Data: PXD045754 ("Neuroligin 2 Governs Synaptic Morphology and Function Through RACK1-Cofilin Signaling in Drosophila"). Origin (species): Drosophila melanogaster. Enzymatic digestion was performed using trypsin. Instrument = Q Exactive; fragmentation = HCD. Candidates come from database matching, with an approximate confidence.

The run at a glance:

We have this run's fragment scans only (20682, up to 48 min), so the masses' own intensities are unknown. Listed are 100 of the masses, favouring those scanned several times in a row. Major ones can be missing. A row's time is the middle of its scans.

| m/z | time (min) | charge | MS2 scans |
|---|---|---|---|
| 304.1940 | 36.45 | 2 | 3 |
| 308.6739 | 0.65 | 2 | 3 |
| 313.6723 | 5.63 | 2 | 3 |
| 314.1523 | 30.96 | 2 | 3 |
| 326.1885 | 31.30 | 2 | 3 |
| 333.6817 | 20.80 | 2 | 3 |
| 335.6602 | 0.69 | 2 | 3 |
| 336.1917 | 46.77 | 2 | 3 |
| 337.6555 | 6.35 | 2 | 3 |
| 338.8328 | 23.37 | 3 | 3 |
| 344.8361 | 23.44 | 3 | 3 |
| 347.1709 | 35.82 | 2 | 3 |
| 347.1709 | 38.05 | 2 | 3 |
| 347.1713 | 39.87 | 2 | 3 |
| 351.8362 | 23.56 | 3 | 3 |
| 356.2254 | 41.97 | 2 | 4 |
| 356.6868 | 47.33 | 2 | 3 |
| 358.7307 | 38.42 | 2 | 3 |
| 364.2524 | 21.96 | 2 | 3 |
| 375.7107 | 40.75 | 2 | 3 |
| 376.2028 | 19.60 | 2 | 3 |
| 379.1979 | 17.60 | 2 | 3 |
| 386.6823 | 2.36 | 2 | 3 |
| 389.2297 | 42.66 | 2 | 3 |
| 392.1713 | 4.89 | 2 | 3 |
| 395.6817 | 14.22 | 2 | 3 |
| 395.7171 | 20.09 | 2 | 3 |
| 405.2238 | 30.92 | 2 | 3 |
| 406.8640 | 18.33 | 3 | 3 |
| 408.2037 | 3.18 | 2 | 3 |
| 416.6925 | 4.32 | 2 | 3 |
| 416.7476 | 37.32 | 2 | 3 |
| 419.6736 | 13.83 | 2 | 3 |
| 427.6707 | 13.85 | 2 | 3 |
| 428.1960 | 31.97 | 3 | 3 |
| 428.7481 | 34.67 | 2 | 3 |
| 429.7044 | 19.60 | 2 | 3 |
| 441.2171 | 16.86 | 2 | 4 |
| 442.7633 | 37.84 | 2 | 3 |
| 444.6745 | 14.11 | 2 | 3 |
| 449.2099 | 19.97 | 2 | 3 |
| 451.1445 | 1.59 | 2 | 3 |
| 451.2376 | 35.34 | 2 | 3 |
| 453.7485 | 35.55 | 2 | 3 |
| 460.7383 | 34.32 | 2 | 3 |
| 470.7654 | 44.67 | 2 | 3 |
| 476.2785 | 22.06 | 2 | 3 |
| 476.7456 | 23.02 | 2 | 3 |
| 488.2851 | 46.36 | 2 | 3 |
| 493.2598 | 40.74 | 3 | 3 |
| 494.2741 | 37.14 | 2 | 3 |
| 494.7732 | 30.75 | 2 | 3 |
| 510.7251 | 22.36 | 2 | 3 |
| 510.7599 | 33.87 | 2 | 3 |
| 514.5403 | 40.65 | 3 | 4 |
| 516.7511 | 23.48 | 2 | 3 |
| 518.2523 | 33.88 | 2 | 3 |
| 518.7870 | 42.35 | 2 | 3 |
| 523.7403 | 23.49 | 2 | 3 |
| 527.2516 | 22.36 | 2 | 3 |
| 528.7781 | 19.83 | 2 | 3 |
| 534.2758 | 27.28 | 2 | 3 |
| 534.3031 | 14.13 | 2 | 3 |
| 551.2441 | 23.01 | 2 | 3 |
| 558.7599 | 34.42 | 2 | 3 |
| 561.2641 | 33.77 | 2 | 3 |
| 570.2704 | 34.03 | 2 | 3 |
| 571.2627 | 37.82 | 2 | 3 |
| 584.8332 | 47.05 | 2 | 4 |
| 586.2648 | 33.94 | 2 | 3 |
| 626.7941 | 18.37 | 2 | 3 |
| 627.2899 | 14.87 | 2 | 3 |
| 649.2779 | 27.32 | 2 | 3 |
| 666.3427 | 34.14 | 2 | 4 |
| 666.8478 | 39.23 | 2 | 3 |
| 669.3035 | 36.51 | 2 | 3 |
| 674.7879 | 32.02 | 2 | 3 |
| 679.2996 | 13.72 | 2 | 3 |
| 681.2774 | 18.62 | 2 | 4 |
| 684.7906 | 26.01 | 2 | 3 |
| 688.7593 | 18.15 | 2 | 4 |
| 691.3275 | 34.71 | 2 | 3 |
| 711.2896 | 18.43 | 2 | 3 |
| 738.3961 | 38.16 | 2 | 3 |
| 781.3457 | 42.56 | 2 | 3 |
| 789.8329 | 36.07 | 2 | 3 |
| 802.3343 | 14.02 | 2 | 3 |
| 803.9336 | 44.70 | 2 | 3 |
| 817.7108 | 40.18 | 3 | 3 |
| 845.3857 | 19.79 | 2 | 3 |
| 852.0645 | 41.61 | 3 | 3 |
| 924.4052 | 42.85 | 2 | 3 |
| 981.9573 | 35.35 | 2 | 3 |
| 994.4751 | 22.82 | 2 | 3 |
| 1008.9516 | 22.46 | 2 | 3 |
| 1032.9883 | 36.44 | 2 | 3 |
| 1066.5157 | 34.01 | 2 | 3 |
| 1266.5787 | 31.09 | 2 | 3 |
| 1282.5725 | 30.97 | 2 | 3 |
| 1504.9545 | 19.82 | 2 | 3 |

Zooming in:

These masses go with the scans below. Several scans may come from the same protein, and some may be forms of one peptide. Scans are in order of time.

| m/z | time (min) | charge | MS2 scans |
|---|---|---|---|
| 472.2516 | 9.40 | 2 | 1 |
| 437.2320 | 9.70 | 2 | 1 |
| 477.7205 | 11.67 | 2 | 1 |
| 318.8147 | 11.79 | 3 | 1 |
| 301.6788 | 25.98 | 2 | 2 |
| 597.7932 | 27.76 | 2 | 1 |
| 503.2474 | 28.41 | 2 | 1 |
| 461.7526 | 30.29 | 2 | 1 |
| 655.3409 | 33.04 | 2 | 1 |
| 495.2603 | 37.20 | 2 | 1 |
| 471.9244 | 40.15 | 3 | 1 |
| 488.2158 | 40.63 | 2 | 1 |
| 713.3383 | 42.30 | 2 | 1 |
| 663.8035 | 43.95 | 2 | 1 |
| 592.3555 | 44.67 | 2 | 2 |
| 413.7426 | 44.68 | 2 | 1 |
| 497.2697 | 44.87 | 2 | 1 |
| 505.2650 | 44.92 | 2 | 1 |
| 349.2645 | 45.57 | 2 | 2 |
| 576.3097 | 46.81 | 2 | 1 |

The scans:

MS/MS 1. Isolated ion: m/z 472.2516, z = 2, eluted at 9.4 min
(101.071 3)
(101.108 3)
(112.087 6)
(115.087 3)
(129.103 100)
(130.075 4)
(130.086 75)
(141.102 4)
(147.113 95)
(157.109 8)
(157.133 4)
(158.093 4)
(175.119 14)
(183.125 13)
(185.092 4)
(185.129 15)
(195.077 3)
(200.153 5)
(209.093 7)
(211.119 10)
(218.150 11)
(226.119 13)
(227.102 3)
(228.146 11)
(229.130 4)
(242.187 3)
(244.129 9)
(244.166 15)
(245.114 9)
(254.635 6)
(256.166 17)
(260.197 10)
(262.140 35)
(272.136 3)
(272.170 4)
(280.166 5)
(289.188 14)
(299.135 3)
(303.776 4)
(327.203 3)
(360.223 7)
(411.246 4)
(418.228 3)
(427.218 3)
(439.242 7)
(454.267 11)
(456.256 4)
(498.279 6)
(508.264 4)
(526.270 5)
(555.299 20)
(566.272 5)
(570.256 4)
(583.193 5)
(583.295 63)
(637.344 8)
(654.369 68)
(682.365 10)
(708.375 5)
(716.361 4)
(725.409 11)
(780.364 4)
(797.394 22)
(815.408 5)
Ion assignments: {"101.108": "imm. K", "112.087": "imm. R-NH3", "129.103": "y1-H2O", "130.086": "y1-NH3", "147.113": "y1", "200.153": "a2", "211.119": "b2-NH3", "226.119": "int APG", "228.146": "b2", "244.129": "y2-H2O", "245.114": "y2-NH3", "254.635": "b6-H2O²⁺", "262.140": "y2", "299.135": "int PGGS", "411.246": "a5", "418.228": "y4", "439.242": "b5", "498.279": "a6", "508.264": "b6-H2O", "526.270": "b6", "555.299": "a7", "566.272": "b7-NH3", "583.295": "b7", "654.369": "a8", "682.365": "b8", "716.361": "y8", "780.364": "b9-NH3", "797.394": "b9"}
Hits:
1. RAPGGSGVDK [99%]

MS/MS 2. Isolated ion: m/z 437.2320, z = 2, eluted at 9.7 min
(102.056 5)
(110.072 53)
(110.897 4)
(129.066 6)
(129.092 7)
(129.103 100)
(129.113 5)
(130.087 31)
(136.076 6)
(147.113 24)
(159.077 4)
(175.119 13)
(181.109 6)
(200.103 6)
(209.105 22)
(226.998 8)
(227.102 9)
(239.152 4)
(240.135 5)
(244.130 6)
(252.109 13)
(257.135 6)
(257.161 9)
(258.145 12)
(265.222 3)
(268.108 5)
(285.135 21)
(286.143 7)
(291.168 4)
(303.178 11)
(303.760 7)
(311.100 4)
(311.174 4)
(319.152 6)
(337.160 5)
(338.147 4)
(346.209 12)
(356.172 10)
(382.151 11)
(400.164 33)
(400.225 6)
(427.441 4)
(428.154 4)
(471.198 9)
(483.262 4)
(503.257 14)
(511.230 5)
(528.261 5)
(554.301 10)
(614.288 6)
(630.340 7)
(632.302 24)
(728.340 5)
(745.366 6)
Ion assignments: {"110.072": "imm. H", "129.103": "y1-H2O", "130.087": "y1-NH3", "147.113": "y1", "227.102": "b2-NH3", "244.130": "b2", "257.161": "y2-H2O", "258.145": "y2-NH3", "337.160": "int HAQ", "346.209": "y3", "356.172": "int FHA", "400.164": "int DFH", "471.198": "int DFHA", "483.262": "y4", "511.230": "b4-NH3", "528.261": "b4", "630.340": "y5", "728.340": "y6-NH3", "745.366": "y6"}
Hits:
1. KDFHAQK [99%]

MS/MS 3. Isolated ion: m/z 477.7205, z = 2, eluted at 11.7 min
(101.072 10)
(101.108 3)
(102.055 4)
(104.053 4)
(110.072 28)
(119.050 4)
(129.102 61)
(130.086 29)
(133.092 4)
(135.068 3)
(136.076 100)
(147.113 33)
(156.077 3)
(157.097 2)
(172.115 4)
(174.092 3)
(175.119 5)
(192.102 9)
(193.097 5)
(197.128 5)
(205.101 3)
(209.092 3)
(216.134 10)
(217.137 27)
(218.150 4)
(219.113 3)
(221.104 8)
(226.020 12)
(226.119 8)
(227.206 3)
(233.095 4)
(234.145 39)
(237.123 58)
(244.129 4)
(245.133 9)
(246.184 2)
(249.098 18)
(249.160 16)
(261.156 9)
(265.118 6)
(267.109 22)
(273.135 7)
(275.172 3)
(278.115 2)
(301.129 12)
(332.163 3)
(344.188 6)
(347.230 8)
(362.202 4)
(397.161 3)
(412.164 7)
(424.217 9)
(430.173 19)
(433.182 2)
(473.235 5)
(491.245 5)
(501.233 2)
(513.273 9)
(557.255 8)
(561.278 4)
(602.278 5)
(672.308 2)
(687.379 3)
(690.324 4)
Ion assignments: {"101.108": "imm. K", "102.055": "imm. E", "110.072": "imm. H", "129.102": "y1-H2O", "130.086": "y1-NH3", "136.076": "imm. Y", "147.113": "y1", "237.123": "a2", "244.129": "y2-NH3", "261.156": "y2", "265.118": "b2", "412.164": "int YEH-H2O", "424.217": "y3", "430.173": "int YEH", "561.278": "y4", "672.308": "y5-H2O", "690.324": "y5"}
Hits:
1. TYEHYNK [99%]

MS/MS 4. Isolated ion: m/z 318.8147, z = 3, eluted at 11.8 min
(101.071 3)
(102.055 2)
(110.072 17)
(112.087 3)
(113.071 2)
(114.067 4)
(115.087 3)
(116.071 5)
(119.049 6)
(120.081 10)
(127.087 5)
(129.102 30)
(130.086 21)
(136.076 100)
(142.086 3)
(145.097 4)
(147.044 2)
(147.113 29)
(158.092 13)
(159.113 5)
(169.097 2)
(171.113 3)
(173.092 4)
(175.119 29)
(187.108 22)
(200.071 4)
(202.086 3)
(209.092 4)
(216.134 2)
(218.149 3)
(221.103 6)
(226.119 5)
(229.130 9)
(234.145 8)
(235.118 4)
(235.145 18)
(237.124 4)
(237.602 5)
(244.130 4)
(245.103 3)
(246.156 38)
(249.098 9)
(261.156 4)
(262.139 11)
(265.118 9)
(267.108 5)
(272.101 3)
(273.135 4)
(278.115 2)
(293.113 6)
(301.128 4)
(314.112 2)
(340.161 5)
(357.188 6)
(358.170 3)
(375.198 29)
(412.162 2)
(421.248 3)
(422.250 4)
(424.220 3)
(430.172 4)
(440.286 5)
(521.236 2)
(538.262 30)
Same neutral mass as scan 3, at another charge and at about the same time. The peaks in common include that scan's b2, y1, y2 and y3.
Ion assignments: {"102.055": "imm. E", "110.072": "imm. H", "129.102": "y1-H2O", "130.086": "y1-NH3", "136.076": "imm. Y", "147.113": "y1", "237.124": "a2", "244.130": "y2-NH3", "261.156": "y2", "265.118": "b2", "412.162": "int YEH-H2O", "424.220": "y3", "430.172": "int YEH"}
Hits:
1. TYEHYNK [95%]

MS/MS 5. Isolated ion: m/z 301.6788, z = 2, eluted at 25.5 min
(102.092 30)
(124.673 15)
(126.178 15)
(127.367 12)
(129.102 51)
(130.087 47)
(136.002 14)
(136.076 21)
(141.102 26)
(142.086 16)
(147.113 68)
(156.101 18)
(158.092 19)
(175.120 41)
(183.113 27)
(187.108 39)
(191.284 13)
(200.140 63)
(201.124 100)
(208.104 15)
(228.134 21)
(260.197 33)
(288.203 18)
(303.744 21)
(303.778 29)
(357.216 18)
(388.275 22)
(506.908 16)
Ion assignments: no ion series assigned
Hits: unknown

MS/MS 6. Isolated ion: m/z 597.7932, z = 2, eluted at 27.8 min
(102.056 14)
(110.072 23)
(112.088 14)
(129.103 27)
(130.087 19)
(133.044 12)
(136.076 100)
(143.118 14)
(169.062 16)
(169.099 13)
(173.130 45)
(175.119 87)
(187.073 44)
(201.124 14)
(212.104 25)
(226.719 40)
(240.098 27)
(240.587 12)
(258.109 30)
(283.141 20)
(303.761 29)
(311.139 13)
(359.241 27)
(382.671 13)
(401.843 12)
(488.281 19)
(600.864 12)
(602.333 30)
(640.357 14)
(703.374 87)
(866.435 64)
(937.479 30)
Ion assignments: {"102.056": "a1", "112.088": "imm. R-NH3", "136.076": "imm. Y", "169.062": "b2-H2O", "175.119": "y1", "187.073": "b2", "240.098": "b3-H2O", "258.109": "b3", "311.139": "b4-H2O", "359.241": "y3", "488.281": "y4", "602.333": "y5", "703.374": "y6", "866.435": "y7", "937.479": "y8"}
Hits:
1. EGAAYTNEAIR [99%]

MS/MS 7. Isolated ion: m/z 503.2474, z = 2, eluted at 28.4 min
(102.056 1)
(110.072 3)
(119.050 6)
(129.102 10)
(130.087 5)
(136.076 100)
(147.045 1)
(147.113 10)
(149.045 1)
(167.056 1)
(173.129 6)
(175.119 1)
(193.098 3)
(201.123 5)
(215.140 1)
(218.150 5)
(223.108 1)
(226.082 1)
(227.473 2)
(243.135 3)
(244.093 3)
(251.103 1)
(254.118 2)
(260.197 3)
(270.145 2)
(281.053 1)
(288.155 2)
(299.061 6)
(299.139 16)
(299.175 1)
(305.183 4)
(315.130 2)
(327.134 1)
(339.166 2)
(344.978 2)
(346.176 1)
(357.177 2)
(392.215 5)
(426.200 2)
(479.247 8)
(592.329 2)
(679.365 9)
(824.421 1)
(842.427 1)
Ion assignments: {"129.102": "y1-H2O", "130.087": "y1-NH3", "136.076": "imm. Y", "147.113": "y1", "201.123": "y2-NH3", "218.150": "y2", "223.108": "int YS-CO", "251.103": "int YS", "288.155": "y3-NH3", "299.139": "a2", "305.183": "y3", "327.134": "b2", "392.215": "y4", "479.247": "y5", "592.329": "y6", "679.365": "y7", "824.421": "y8-H2O", "842.427": "y8"}
Hits:
1. YYSISSSAK [99%]

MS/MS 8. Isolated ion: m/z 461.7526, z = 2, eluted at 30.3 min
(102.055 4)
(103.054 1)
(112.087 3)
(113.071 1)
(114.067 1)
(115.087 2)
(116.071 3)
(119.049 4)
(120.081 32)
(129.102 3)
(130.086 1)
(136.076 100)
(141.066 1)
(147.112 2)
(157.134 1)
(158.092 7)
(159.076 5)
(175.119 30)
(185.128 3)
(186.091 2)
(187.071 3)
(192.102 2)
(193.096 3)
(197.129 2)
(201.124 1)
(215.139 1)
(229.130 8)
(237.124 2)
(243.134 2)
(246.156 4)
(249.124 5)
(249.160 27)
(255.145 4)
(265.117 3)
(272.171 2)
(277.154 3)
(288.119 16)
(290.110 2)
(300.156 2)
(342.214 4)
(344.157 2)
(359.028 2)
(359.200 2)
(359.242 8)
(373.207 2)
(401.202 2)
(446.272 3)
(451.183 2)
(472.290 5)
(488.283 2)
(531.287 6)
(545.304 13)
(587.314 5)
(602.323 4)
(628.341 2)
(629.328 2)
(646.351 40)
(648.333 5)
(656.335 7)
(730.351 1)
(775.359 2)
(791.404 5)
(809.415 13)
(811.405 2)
Ion assignments: {"102.055": "imm. E", "112.087": "imm. R-NH3", "136.076": "imm. Y", "141.066": "int TG-H2O", "157.134": "int IA-CO", "158.092": "y1-NH3", "159.076": "int TG", "175.119": "y1", "185.128": "int IA", "187.071": "int GE", "215.139": "int EI-CO", "229.130": "y2-NH3", "237.124": "int YT-CO", "243.134": "int EI", "246.156": "y2", "249.160": "a2", "265.117": "int YT", "277.154": "b2", "288.119": "int TGE", "300.156": "int GEI", "342.214": "y3-NH3", "359.242": "y3", "401.202": "int TGEI", "451.183": "int YTGE", "488.283": "y4", "545.304": "y5", "628.341": "y6-H2O", "629.328": "y6-NH3", "646.351": "y6", "791.404": "y7-H2O", "809.415": "y7"}
Hits:
1. IYTGEIAR [99%]

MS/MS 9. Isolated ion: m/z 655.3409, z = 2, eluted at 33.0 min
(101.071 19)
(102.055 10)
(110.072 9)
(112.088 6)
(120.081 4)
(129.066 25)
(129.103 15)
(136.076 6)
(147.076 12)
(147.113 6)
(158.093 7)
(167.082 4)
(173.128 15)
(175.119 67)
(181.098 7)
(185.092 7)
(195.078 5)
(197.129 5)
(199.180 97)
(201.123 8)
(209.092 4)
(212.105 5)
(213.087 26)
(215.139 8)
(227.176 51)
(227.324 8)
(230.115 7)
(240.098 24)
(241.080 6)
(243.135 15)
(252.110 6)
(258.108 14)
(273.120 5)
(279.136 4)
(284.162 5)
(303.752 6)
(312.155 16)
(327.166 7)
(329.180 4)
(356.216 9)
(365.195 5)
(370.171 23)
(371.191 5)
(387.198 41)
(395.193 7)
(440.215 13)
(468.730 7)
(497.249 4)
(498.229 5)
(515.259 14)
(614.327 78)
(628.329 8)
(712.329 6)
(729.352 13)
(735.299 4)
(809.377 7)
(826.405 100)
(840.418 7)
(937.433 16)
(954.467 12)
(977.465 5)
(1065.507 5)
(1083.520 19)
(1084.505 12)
Ion assignments: {"101.071": "imm. Q", "102.055": "imm. E", "112.088": "imm. R-NH3", "158.093": "y1-NH3", "175.119": "y1", "185.092": "int PD-CO", "199.180": "a2", "213.087": "int PD", "215.139": "int LE-CO", "227.176": "b2", "230.115": "int EQ-CO", "240.098": "int EQ-H2O", "243.135": "int LE", "258.108": "int EQ", "273.120": "y2-NH3", "312.155": "int PDV", "356.216": "b3", "370.171": "y3-NH3", "371.191": "int LEQ", "387.198": "y3", "440.215": "int QPDV", "468.730": "y8-H2O²⁺", "497.249": "y4-H2O", "498.229": "y4-NH3", "515.259": "y4", "614.327": "y5", "712.329": "y6-NH3", "729.352": "y6", "809.377": "y7-NH3", "826.405": "y7", "937.433": "y8-NH3", "954.467": "y8"}
Hits:
1. LLEQPDVQPDR [99%]

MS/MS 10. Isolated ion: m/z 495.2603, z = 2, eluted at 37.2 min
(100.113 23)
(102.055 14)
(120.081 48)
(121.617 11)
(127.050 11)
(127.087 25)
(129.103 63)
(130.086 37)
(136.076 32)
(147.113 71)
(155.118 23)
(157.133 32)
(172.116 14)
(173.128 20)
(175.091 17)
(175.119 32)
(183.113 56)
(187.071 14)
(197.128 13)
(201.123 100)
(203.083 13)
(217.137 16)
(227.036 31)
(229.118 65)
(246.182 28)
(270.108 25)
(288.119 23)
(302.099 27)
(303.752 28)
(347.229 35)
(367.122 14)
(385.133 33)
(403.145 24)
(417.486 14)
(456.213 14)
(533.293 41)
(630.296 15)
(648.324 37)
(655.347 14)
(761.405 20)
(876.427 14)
Ion assignments: {"102.055": "imm. E", "129.103": "y1-H2O", "130.086": "y1-NH3", "147.113": "y1", "201.123": "a2", "229.118": "b2", "246.182": "y2", "270.108": "int GET-H2O", "288.119": "int GET", "302.099": "int DGE", "347.229": "y3", "403.145": "int DGET", "533.293": "y5", "648.324": "y6", "761.405": "y7", "876.427": "y8"}
Hits:
1. LDLDGETVK [99%]

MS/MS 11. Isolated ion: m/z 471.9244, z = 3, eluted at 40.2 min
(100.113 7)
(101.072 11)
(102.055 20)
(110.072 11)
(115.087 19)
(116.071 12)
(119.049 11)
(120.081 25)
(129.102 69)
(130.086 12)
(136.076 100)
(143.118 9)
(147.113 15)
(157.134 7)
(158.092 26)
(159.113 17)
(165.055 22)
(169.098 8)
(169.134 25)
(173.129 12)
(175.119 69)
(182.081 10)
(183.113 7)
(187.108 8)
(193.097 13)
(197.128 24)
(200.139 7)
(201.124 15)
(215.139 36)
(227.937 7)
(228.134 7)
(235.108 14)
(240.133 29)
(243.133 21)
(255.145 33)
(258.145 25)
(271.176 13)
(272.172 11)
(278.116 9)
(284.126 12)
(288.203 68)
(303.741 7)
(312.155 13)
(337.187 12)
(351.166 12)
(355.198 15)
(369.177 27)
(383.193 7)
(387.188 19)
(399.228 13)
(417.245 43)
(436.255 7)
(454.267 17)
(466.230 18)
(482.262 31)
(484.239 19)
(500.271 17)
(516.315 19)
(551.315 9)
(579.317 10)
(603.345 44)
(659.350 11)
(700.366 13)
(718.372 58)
Ion assignments: {"102.055": "a1", "158.092": "y1-NH3", "159.113": "int SV-CO", "169.098": "int SV-H2O", "169.134": "int PV-CO", "175.119": "y1", "187.108": "int SV", "197.128": "int PV", "215.139": "int EI-CO", "240.133": "b2-H2O", "243.133": "int EI", "258.145": "b2", "271.176": "y2-NH3", "288.203": "y2", "312.155": "int PVD", "369.177": "b3-H2O", "387.188": "b3", "417.245": "y3", "482.262": "b4-H2O", "500.271": "b4", "516.315": "y4", "579.317": "b5-H2O", "603.345": "y5", "700.366": "y6-H2O", "718.372": "y6"}
Hits:
1. EKEIPVDSVEIR [99%]

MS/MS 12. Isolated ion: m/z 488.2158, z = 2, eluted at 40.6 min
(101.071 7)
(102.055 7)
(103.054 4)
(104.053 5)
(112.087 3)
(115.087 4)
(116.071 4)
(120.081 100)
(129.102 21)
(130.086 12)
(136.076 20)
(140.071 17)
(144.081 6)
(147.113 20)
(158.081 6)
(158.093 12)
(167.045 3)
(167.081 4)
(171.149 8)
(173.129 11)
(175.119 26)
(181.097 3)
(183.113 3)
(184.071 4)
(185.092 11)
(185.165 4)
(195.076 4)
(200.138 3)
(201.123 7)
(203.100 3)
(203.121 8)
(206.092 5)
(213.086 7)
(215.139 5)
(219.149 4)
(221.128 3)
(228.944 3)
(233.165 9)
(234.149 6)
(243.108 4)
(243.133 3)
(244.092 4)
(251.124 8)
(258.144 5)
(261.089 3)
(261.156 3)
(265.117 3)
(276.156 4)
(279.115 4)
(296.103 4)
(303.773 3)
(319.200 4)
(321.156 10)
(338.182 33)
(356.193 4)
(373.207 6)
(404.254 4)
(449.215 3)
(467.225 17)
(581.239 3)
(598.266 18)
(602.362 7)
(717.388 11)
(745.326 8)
Ion assignments: {"102.055": "a1", "104.053": "imm. M", "112.087": "imm. R-NH3", "120.081": "imm. F", "136.076": "imm. Y", "158.093": "y1-NH3", "175.119": "y1", "203.100": "a2", "213.086": "b2-H2O", "251.124": "int FM-CO", "261.089": "int ME", "279.115": "int FM", "321.156": "y2-NH3", "338.182": "y2", "449.215": "y3-H2O", "467.225": "y3", "581.239": "y4-NH3", "598.266": "y4"}
Hits:
1. ETFMEYR [98%]

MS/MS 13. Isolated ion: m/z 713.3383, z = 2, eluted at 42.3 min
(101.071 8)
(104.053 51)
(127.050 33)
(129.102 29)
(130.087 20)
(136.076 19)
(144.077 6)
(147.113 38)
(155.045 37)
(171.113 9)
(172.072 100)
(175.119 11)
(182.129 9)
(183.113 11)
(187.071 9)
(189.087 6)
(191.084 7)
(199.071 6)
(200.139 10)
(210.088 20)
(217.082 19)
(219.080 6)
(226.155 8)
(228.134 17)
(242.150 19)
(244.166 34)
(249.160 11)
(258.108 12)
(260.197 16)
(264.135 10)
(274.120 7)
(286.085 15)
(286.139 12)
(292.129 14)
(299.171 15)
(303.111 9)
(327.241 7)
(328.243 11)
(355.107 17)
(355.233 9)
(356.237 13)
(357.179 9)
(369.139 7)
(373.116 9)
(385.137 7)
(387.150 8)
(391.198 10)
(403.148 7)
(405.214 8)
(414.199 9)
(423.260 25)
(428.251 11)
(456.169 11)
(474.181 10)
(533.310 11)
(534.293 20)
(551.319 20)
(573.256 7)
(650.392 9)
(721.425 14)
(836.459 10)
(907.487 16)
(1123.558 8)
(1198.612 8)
Ion assignments: {"101.071": "imm. Q", "104.053": "imm. M", "129.102": "y1-H2O", "130.087": "y1-NH3", "136.076": "imm. Y", "144.077": "a2", "147.113": "y1", "155.045": "b2-NH3", "171.113": "int AV", "172.072": "b2", "187.071": "int AD", "189.087": "int SE-CO", "191.084": "int MS-CO", "199.071": "int SE-H2O", "200.139": "int VQ-CO", "217.082": "int SE", "219.080": "int MS", "228.134": "int VQ", "258.108": "int ADA", "260.197": "y2", "264.135": "int QY-CO", "286.085": "b3-NH3", "286.139": "int DAV", "292.129": "int QY", "299.171": "int AVQ", "303.111": "b3", "357.179": "int ADAV", "373.116": "b4-NH3", "387.150": "int EADA", "391.198": "int VQY", "403.148": "int SEAD", "405.214": "int QYI", "414.199": "int DAVQ", "423.260": "y3", "533.310": "y4-H2O", "534.293": "y4-NH3", "551.319": "y4", "650.392": "y5", "721.425": "y6", "836.459": "y7", "907.487": "y8", "1123.558": "y10"}
Hits:
1. GNMSEADAVQYIK [99%]

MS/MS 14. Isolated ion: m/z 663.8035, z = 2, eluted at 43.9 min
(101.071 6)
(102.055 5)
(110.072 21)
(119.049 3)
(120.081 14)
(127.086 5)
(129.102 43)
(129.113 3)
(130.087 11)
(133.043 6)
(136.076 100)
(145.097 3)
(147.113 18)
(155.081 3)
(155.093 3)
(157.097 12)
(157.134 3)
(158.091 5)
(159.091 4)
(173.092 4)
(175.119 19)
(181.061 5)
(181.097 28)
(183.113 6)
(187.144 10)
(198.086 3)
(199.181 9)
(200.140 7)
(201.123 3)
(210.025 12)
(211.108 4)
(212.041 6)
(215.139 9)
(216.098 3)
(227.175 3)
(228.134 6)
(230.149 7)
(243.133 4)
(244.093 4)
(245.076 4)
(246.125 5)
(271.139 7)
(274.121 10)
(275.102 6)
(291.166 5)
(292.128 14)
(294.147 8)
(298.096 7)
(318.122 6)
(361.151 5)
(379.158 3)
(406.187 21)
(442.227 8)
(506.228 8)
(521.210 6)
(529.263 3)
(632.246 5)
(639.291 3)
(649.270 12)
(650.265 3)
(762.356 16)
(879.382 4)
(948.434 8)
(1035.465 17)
Ion assignments: {"101.071": "imm. Q", "129.113": "imm. R", "133.043": "imm. C(cam)", "136.076": "imm. Y", "158.091": "y1-NH3", "159.091": "imm. W", "175.119": "y1", "198.086": "int QS-H2O", "216.098": "int QS", "244.093": "int QD", "274.121": "b2-H2O", "275.102": "b2-NH3", "292.128": "b2", "318.122": "y2-NH3", "361.151": "b3-H2O", "379.158": "b3", "406.187": "y3", "521.210": "y4", "632.246": "y5-NH3", "649.270": "y5", "762.356": "y6", "948.434": "y7", "1035.465": "y8"}
Hits:
1. YQSWIQDAC[Carbamidomethyl]R [90%]

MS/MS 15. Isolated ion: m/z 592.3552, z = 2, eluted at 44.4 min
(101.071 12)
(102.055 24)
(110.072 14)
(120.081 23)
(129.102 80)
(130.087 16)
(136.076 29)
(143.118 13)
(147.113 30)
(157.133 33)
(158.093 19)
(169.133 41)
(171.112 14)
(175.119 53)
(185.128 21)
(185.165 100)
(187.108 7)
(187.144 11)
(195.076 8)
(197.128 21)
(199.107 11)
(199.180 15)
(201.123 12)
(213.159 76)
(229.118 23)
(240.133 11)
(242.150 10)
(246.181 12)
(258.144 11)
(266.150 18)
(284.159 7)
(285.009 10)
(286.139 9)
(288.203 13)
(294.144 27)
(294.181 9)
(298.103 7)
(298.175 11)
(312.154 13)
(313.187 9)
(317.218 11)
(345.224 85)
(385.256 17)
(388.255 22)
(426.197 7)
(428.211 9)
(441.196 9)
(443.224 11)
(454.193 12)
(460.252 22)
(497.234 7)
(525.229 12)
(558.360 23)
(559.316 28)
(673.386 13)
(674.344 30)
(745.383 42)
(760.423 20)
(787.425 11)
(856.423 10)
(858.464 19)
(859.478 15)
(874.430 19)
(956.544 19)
Ion assignments: {"102.055": "imm. E", "158.093": "y1-NH3", "175.119": "y1", "288.203": "y2", "760.423": "y6", "859.478": "y7", "956.544": "y8"}
Hits:
1. KVPVTLEEIR [90%]

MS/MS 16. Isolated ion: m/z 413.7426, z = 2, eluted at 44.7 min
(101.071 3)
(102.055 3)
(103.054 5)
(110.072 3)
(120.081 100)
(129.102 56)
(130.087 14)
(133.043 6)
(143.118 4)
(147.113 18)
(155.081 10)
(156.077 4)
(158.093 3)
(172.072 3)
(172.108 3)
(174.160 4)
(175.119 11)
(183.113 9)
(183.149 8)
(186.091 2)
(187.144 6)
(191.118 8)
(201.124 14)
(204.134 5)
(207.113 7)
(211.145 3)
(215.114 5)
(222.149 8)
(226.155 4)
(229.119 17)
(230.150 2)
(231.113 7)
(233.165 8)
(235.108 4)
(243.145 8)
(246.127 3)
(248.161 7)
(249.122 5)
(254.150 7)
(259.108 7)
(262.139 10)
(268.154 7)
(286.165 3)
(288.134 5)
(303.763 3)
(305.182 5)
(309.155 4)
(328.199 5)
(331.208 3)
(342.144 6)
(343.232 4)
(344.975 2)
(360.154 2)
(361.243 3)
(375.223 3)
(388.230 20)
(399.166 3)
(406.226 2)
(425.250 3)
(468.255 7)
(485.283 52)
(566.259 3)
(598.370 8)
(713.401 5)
Ion assignments: {"158.093": "y1-NH3", "175.119": "y1", "201.124": "a2", "215.114": "y2-NH3", "229.119": "b2", "243.145": "y5²⁺", "254.150": "int PGV", "331.208": "y3", "388.230": "y4", "468.255": "y5-NH3", "485.283": "y5", "598.370": "y6", "713.401": "y7"}
Hits:
1. LDLPGVGR [99%]

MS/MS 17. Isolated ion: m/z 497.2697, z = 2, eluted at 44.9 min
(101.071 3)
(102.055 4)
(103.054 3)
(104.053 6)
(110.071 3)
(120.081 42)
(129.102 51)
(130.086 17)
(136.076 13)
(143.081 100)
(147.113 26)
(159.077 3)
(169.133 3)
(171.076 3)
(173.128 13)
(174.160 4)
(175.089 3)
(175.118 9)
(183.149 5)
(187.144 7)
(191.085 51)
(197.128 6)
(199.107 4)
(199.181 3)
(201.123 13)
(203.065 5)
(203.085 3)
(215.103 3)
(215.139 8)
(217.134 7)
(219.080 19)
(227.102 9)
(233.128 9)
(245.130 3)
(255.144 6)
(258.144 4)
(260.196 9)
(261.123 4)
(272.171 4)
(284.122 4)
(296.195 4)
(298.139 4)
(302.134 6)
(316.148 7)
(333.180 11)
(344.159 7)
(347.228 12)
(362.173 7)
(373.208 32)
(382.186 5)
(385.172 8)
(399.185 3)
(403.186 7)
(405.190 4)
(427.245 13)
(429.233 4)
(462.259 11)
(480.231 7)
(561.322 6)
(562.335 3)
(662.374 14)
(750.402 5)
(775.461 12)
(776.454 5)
Ion assignments: {"104.053": "imm. M", "129.102": "y1-H2O", "130.086": "y1-NH3", "147.113": "y1", "191.085": "a2", "219.080": "b2", "260.196": "y2", "284.122": "int VDS-H2O", "298.139": "int TVD-H2O", "302.134": "int VDS", "316.148": "int TVD", "347.228": "y3", "429.233": "int LTVD", "462.259": "y4", "561.322": "y5", "662.374": "y6", "775.461": "y7"}
Hits:
1. SMLTVDSIK [99%]

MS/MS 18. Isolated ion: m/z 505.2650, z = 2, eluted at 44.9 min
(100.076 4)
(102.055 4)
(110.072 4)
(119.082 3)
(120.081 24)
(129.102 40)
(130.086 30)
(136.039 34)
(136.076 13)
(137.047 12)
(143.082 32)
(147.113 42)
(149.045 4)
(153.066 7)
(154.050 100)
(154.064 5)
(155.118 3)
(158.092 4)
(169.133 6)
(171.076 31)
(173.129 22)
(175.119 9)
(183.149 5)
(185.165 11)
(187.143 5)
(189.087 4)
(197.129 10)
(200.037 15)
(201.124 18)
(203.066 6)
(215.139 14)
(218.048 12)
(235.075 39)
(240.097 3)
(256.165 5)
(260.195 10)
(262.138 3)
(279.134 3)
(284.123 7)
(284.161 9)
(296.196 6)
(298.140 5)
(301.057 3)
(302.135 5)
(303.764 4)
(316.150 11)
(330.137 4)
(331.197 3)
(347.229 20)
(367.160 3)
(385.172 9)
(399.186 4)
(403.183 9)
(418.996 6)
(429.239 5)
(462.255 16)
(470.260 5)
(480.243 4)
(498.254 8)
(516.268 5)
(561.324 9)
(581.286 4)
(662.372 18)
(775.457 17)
Compared with scan 17, this peptide measures about 15.99 Da heavier. The peaks in common include scan 17's y1, y2, y3, y4, y5, y6 and y7. Moved by the same mass: scan 17's b2 to 235.075.
Ion assignments: {"129.102": "y1-H2O", "130.086": "y1-NH3", "147.113": "y1", "171.076": "b2-CH4SO", "235.075": "b2", "260.195": "y2", "284.123": "int VDS-H2O", "284.161": "b3-CH4SO", "298.140": "int TVD-H2O", "302.135": "int VDS", "316.150": "int TVD", "347.229": "y3", "403.183": "int TVDS", "462.255": "y4", "561.324": "y5", "662.372": "y6", "775.457": "y7"}
Hits:
1. SM[Oxidation]LTVDSIK [99%]

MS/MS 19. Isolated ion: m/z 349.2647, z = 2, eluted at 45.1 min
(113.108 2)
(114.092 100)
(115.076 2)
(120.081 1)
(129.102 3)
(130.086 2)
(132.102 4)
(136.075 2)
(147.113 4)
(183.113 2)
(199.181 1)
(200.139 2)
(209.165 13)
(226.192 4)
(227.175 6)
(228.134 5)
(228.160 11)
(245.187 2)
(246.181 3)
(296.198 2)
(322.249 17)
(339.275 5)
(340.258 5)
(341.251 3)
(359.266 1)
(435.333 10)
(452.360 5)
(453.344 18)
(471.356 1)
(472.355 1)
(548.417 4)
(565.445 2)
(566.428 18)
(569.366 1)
Ion assignments: no ion series assigned
Hits: no peptide assigned

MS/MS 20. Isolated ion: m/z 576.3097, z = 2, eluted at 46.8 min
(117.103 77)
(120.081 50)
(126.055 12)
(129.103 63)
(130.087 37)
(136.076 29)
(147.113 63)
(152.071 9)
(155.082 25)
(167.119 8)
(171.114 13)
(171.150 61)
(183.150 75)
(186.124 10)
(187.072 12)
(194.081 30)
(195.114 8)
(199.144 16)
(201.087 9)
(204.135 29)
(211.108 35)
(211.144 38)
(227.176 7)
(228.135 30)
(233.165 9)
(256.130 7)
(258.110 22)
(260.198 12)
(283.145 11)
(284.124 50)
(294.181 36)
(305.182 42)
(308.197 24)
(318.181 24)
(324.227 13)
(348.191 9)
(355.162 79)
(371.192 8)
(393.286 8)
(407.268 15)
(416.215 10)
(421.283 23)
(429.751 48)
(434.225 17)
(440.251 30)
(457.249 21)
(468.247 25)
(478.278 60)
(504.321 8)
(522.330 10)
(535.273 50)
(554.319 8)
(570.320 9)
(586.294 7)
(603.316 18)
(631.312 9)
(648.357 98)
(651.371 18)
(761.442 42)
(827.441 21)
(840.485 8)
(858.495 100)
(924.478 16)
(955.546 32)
Ion assignments: {"120.081": "imm. F", "129.103": "y1-H2O", "130.087": "y1-NH3", "136.076": "imm. Y", "147.113": "y1", "211.108": "b2-NH3", "228.135": "b2", "294.181": "y2", "457.249": "y3", "570.320": "y4", "827.441": "y7", "924.478": "y8"}
Hits:
1. VQPGEALYFK [99%]

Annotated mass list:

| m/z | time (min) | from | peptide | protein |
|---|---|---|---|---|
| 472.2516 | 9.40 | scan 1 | RAPGGSGVDK | RpS10b |
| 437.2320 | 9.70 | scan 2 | KDFHAQK | RpS10b |
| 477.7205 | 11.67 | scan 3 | TYEHYNK | Cpr |
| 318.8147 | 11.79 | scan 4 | TYEHYNK | Cpr |
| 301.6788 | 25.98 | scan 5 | unknown | - |
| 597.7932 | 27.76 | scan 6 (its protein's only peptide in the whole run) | EGAAYTNEAIR | IP21292p (A8WHC9) (rests on one peptide) |
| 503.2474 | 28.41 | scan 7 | YYSISSSAK | Cpr |
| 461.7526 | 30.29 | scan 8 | IYTGEIAR | Cpr |
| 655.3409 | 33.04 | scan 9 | LLEQPDVQPDR | Cpr |
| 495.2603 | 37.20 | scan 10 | LDLDGETVK | FI24119p1 (T1W1X8) |
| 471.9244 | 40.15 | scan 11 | EKEIPVDSVEIR | eIF3b |
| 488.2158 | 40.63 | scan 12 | ETFMEYR | eIF3b |
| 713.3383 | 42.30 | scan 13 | GNMSEADAVQYIK | Cpr |
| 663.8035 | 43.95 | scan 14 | YQSWIQDAC[Carbamidomethyl]R | Cpr |
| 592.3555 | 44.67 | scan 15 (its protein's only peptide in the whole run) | KVPVTLEEIR | Trp1 (rests on one peptide) |
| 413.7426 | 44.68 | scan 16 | LDLPGVGR | FI24119p1 (T1W1X8) |
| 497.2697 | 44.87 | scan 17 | SMLTVDSIK | G6pd |
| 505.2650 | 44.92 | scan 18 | SM[Oxidation]LTVDSIK | G6pd |
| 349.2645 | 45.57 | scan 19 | unknown | - |
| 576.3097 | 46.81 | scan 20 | VQPGEALYFK | G6pd |

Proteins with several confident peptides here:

- Scans 1 and 2: 2 peptides of Small ribosomal subunit protein eS10B (RpS10b, Q9VWG3). These scans cover residues 25-31 and 128-137 of its 160 residues.
- Scans 3, 4, 7, 8, 9, 13 and 14: 6 peptides of NADPH--cytochrome P450 reductase (Cpr, Q27597). These scans cover residues 181-187, 251-269, 420-429, 459-467 and 653-665 of its 679 residues.
- Scans 10 and 16: 2 peptides of FI24119p1 (CG9509-RA, T1W1X8). These scans cover residues 306-314 and 366-373 of its 665 residues.
- Scans 11 and 12: 2 peptides of Eukaryotic translation initiation factor 3 subunit B (eIF3b, Q0E940). These scans cover residues 433-444 and 636-642 of its 690 residues.
- Scans 17, 18 and 20: 2 peptides of Glucose-6-phosphate 1-dehydrogenase (G6pd, P12646). These scans cover residues 77-85 and 399-408 of its 524 residues.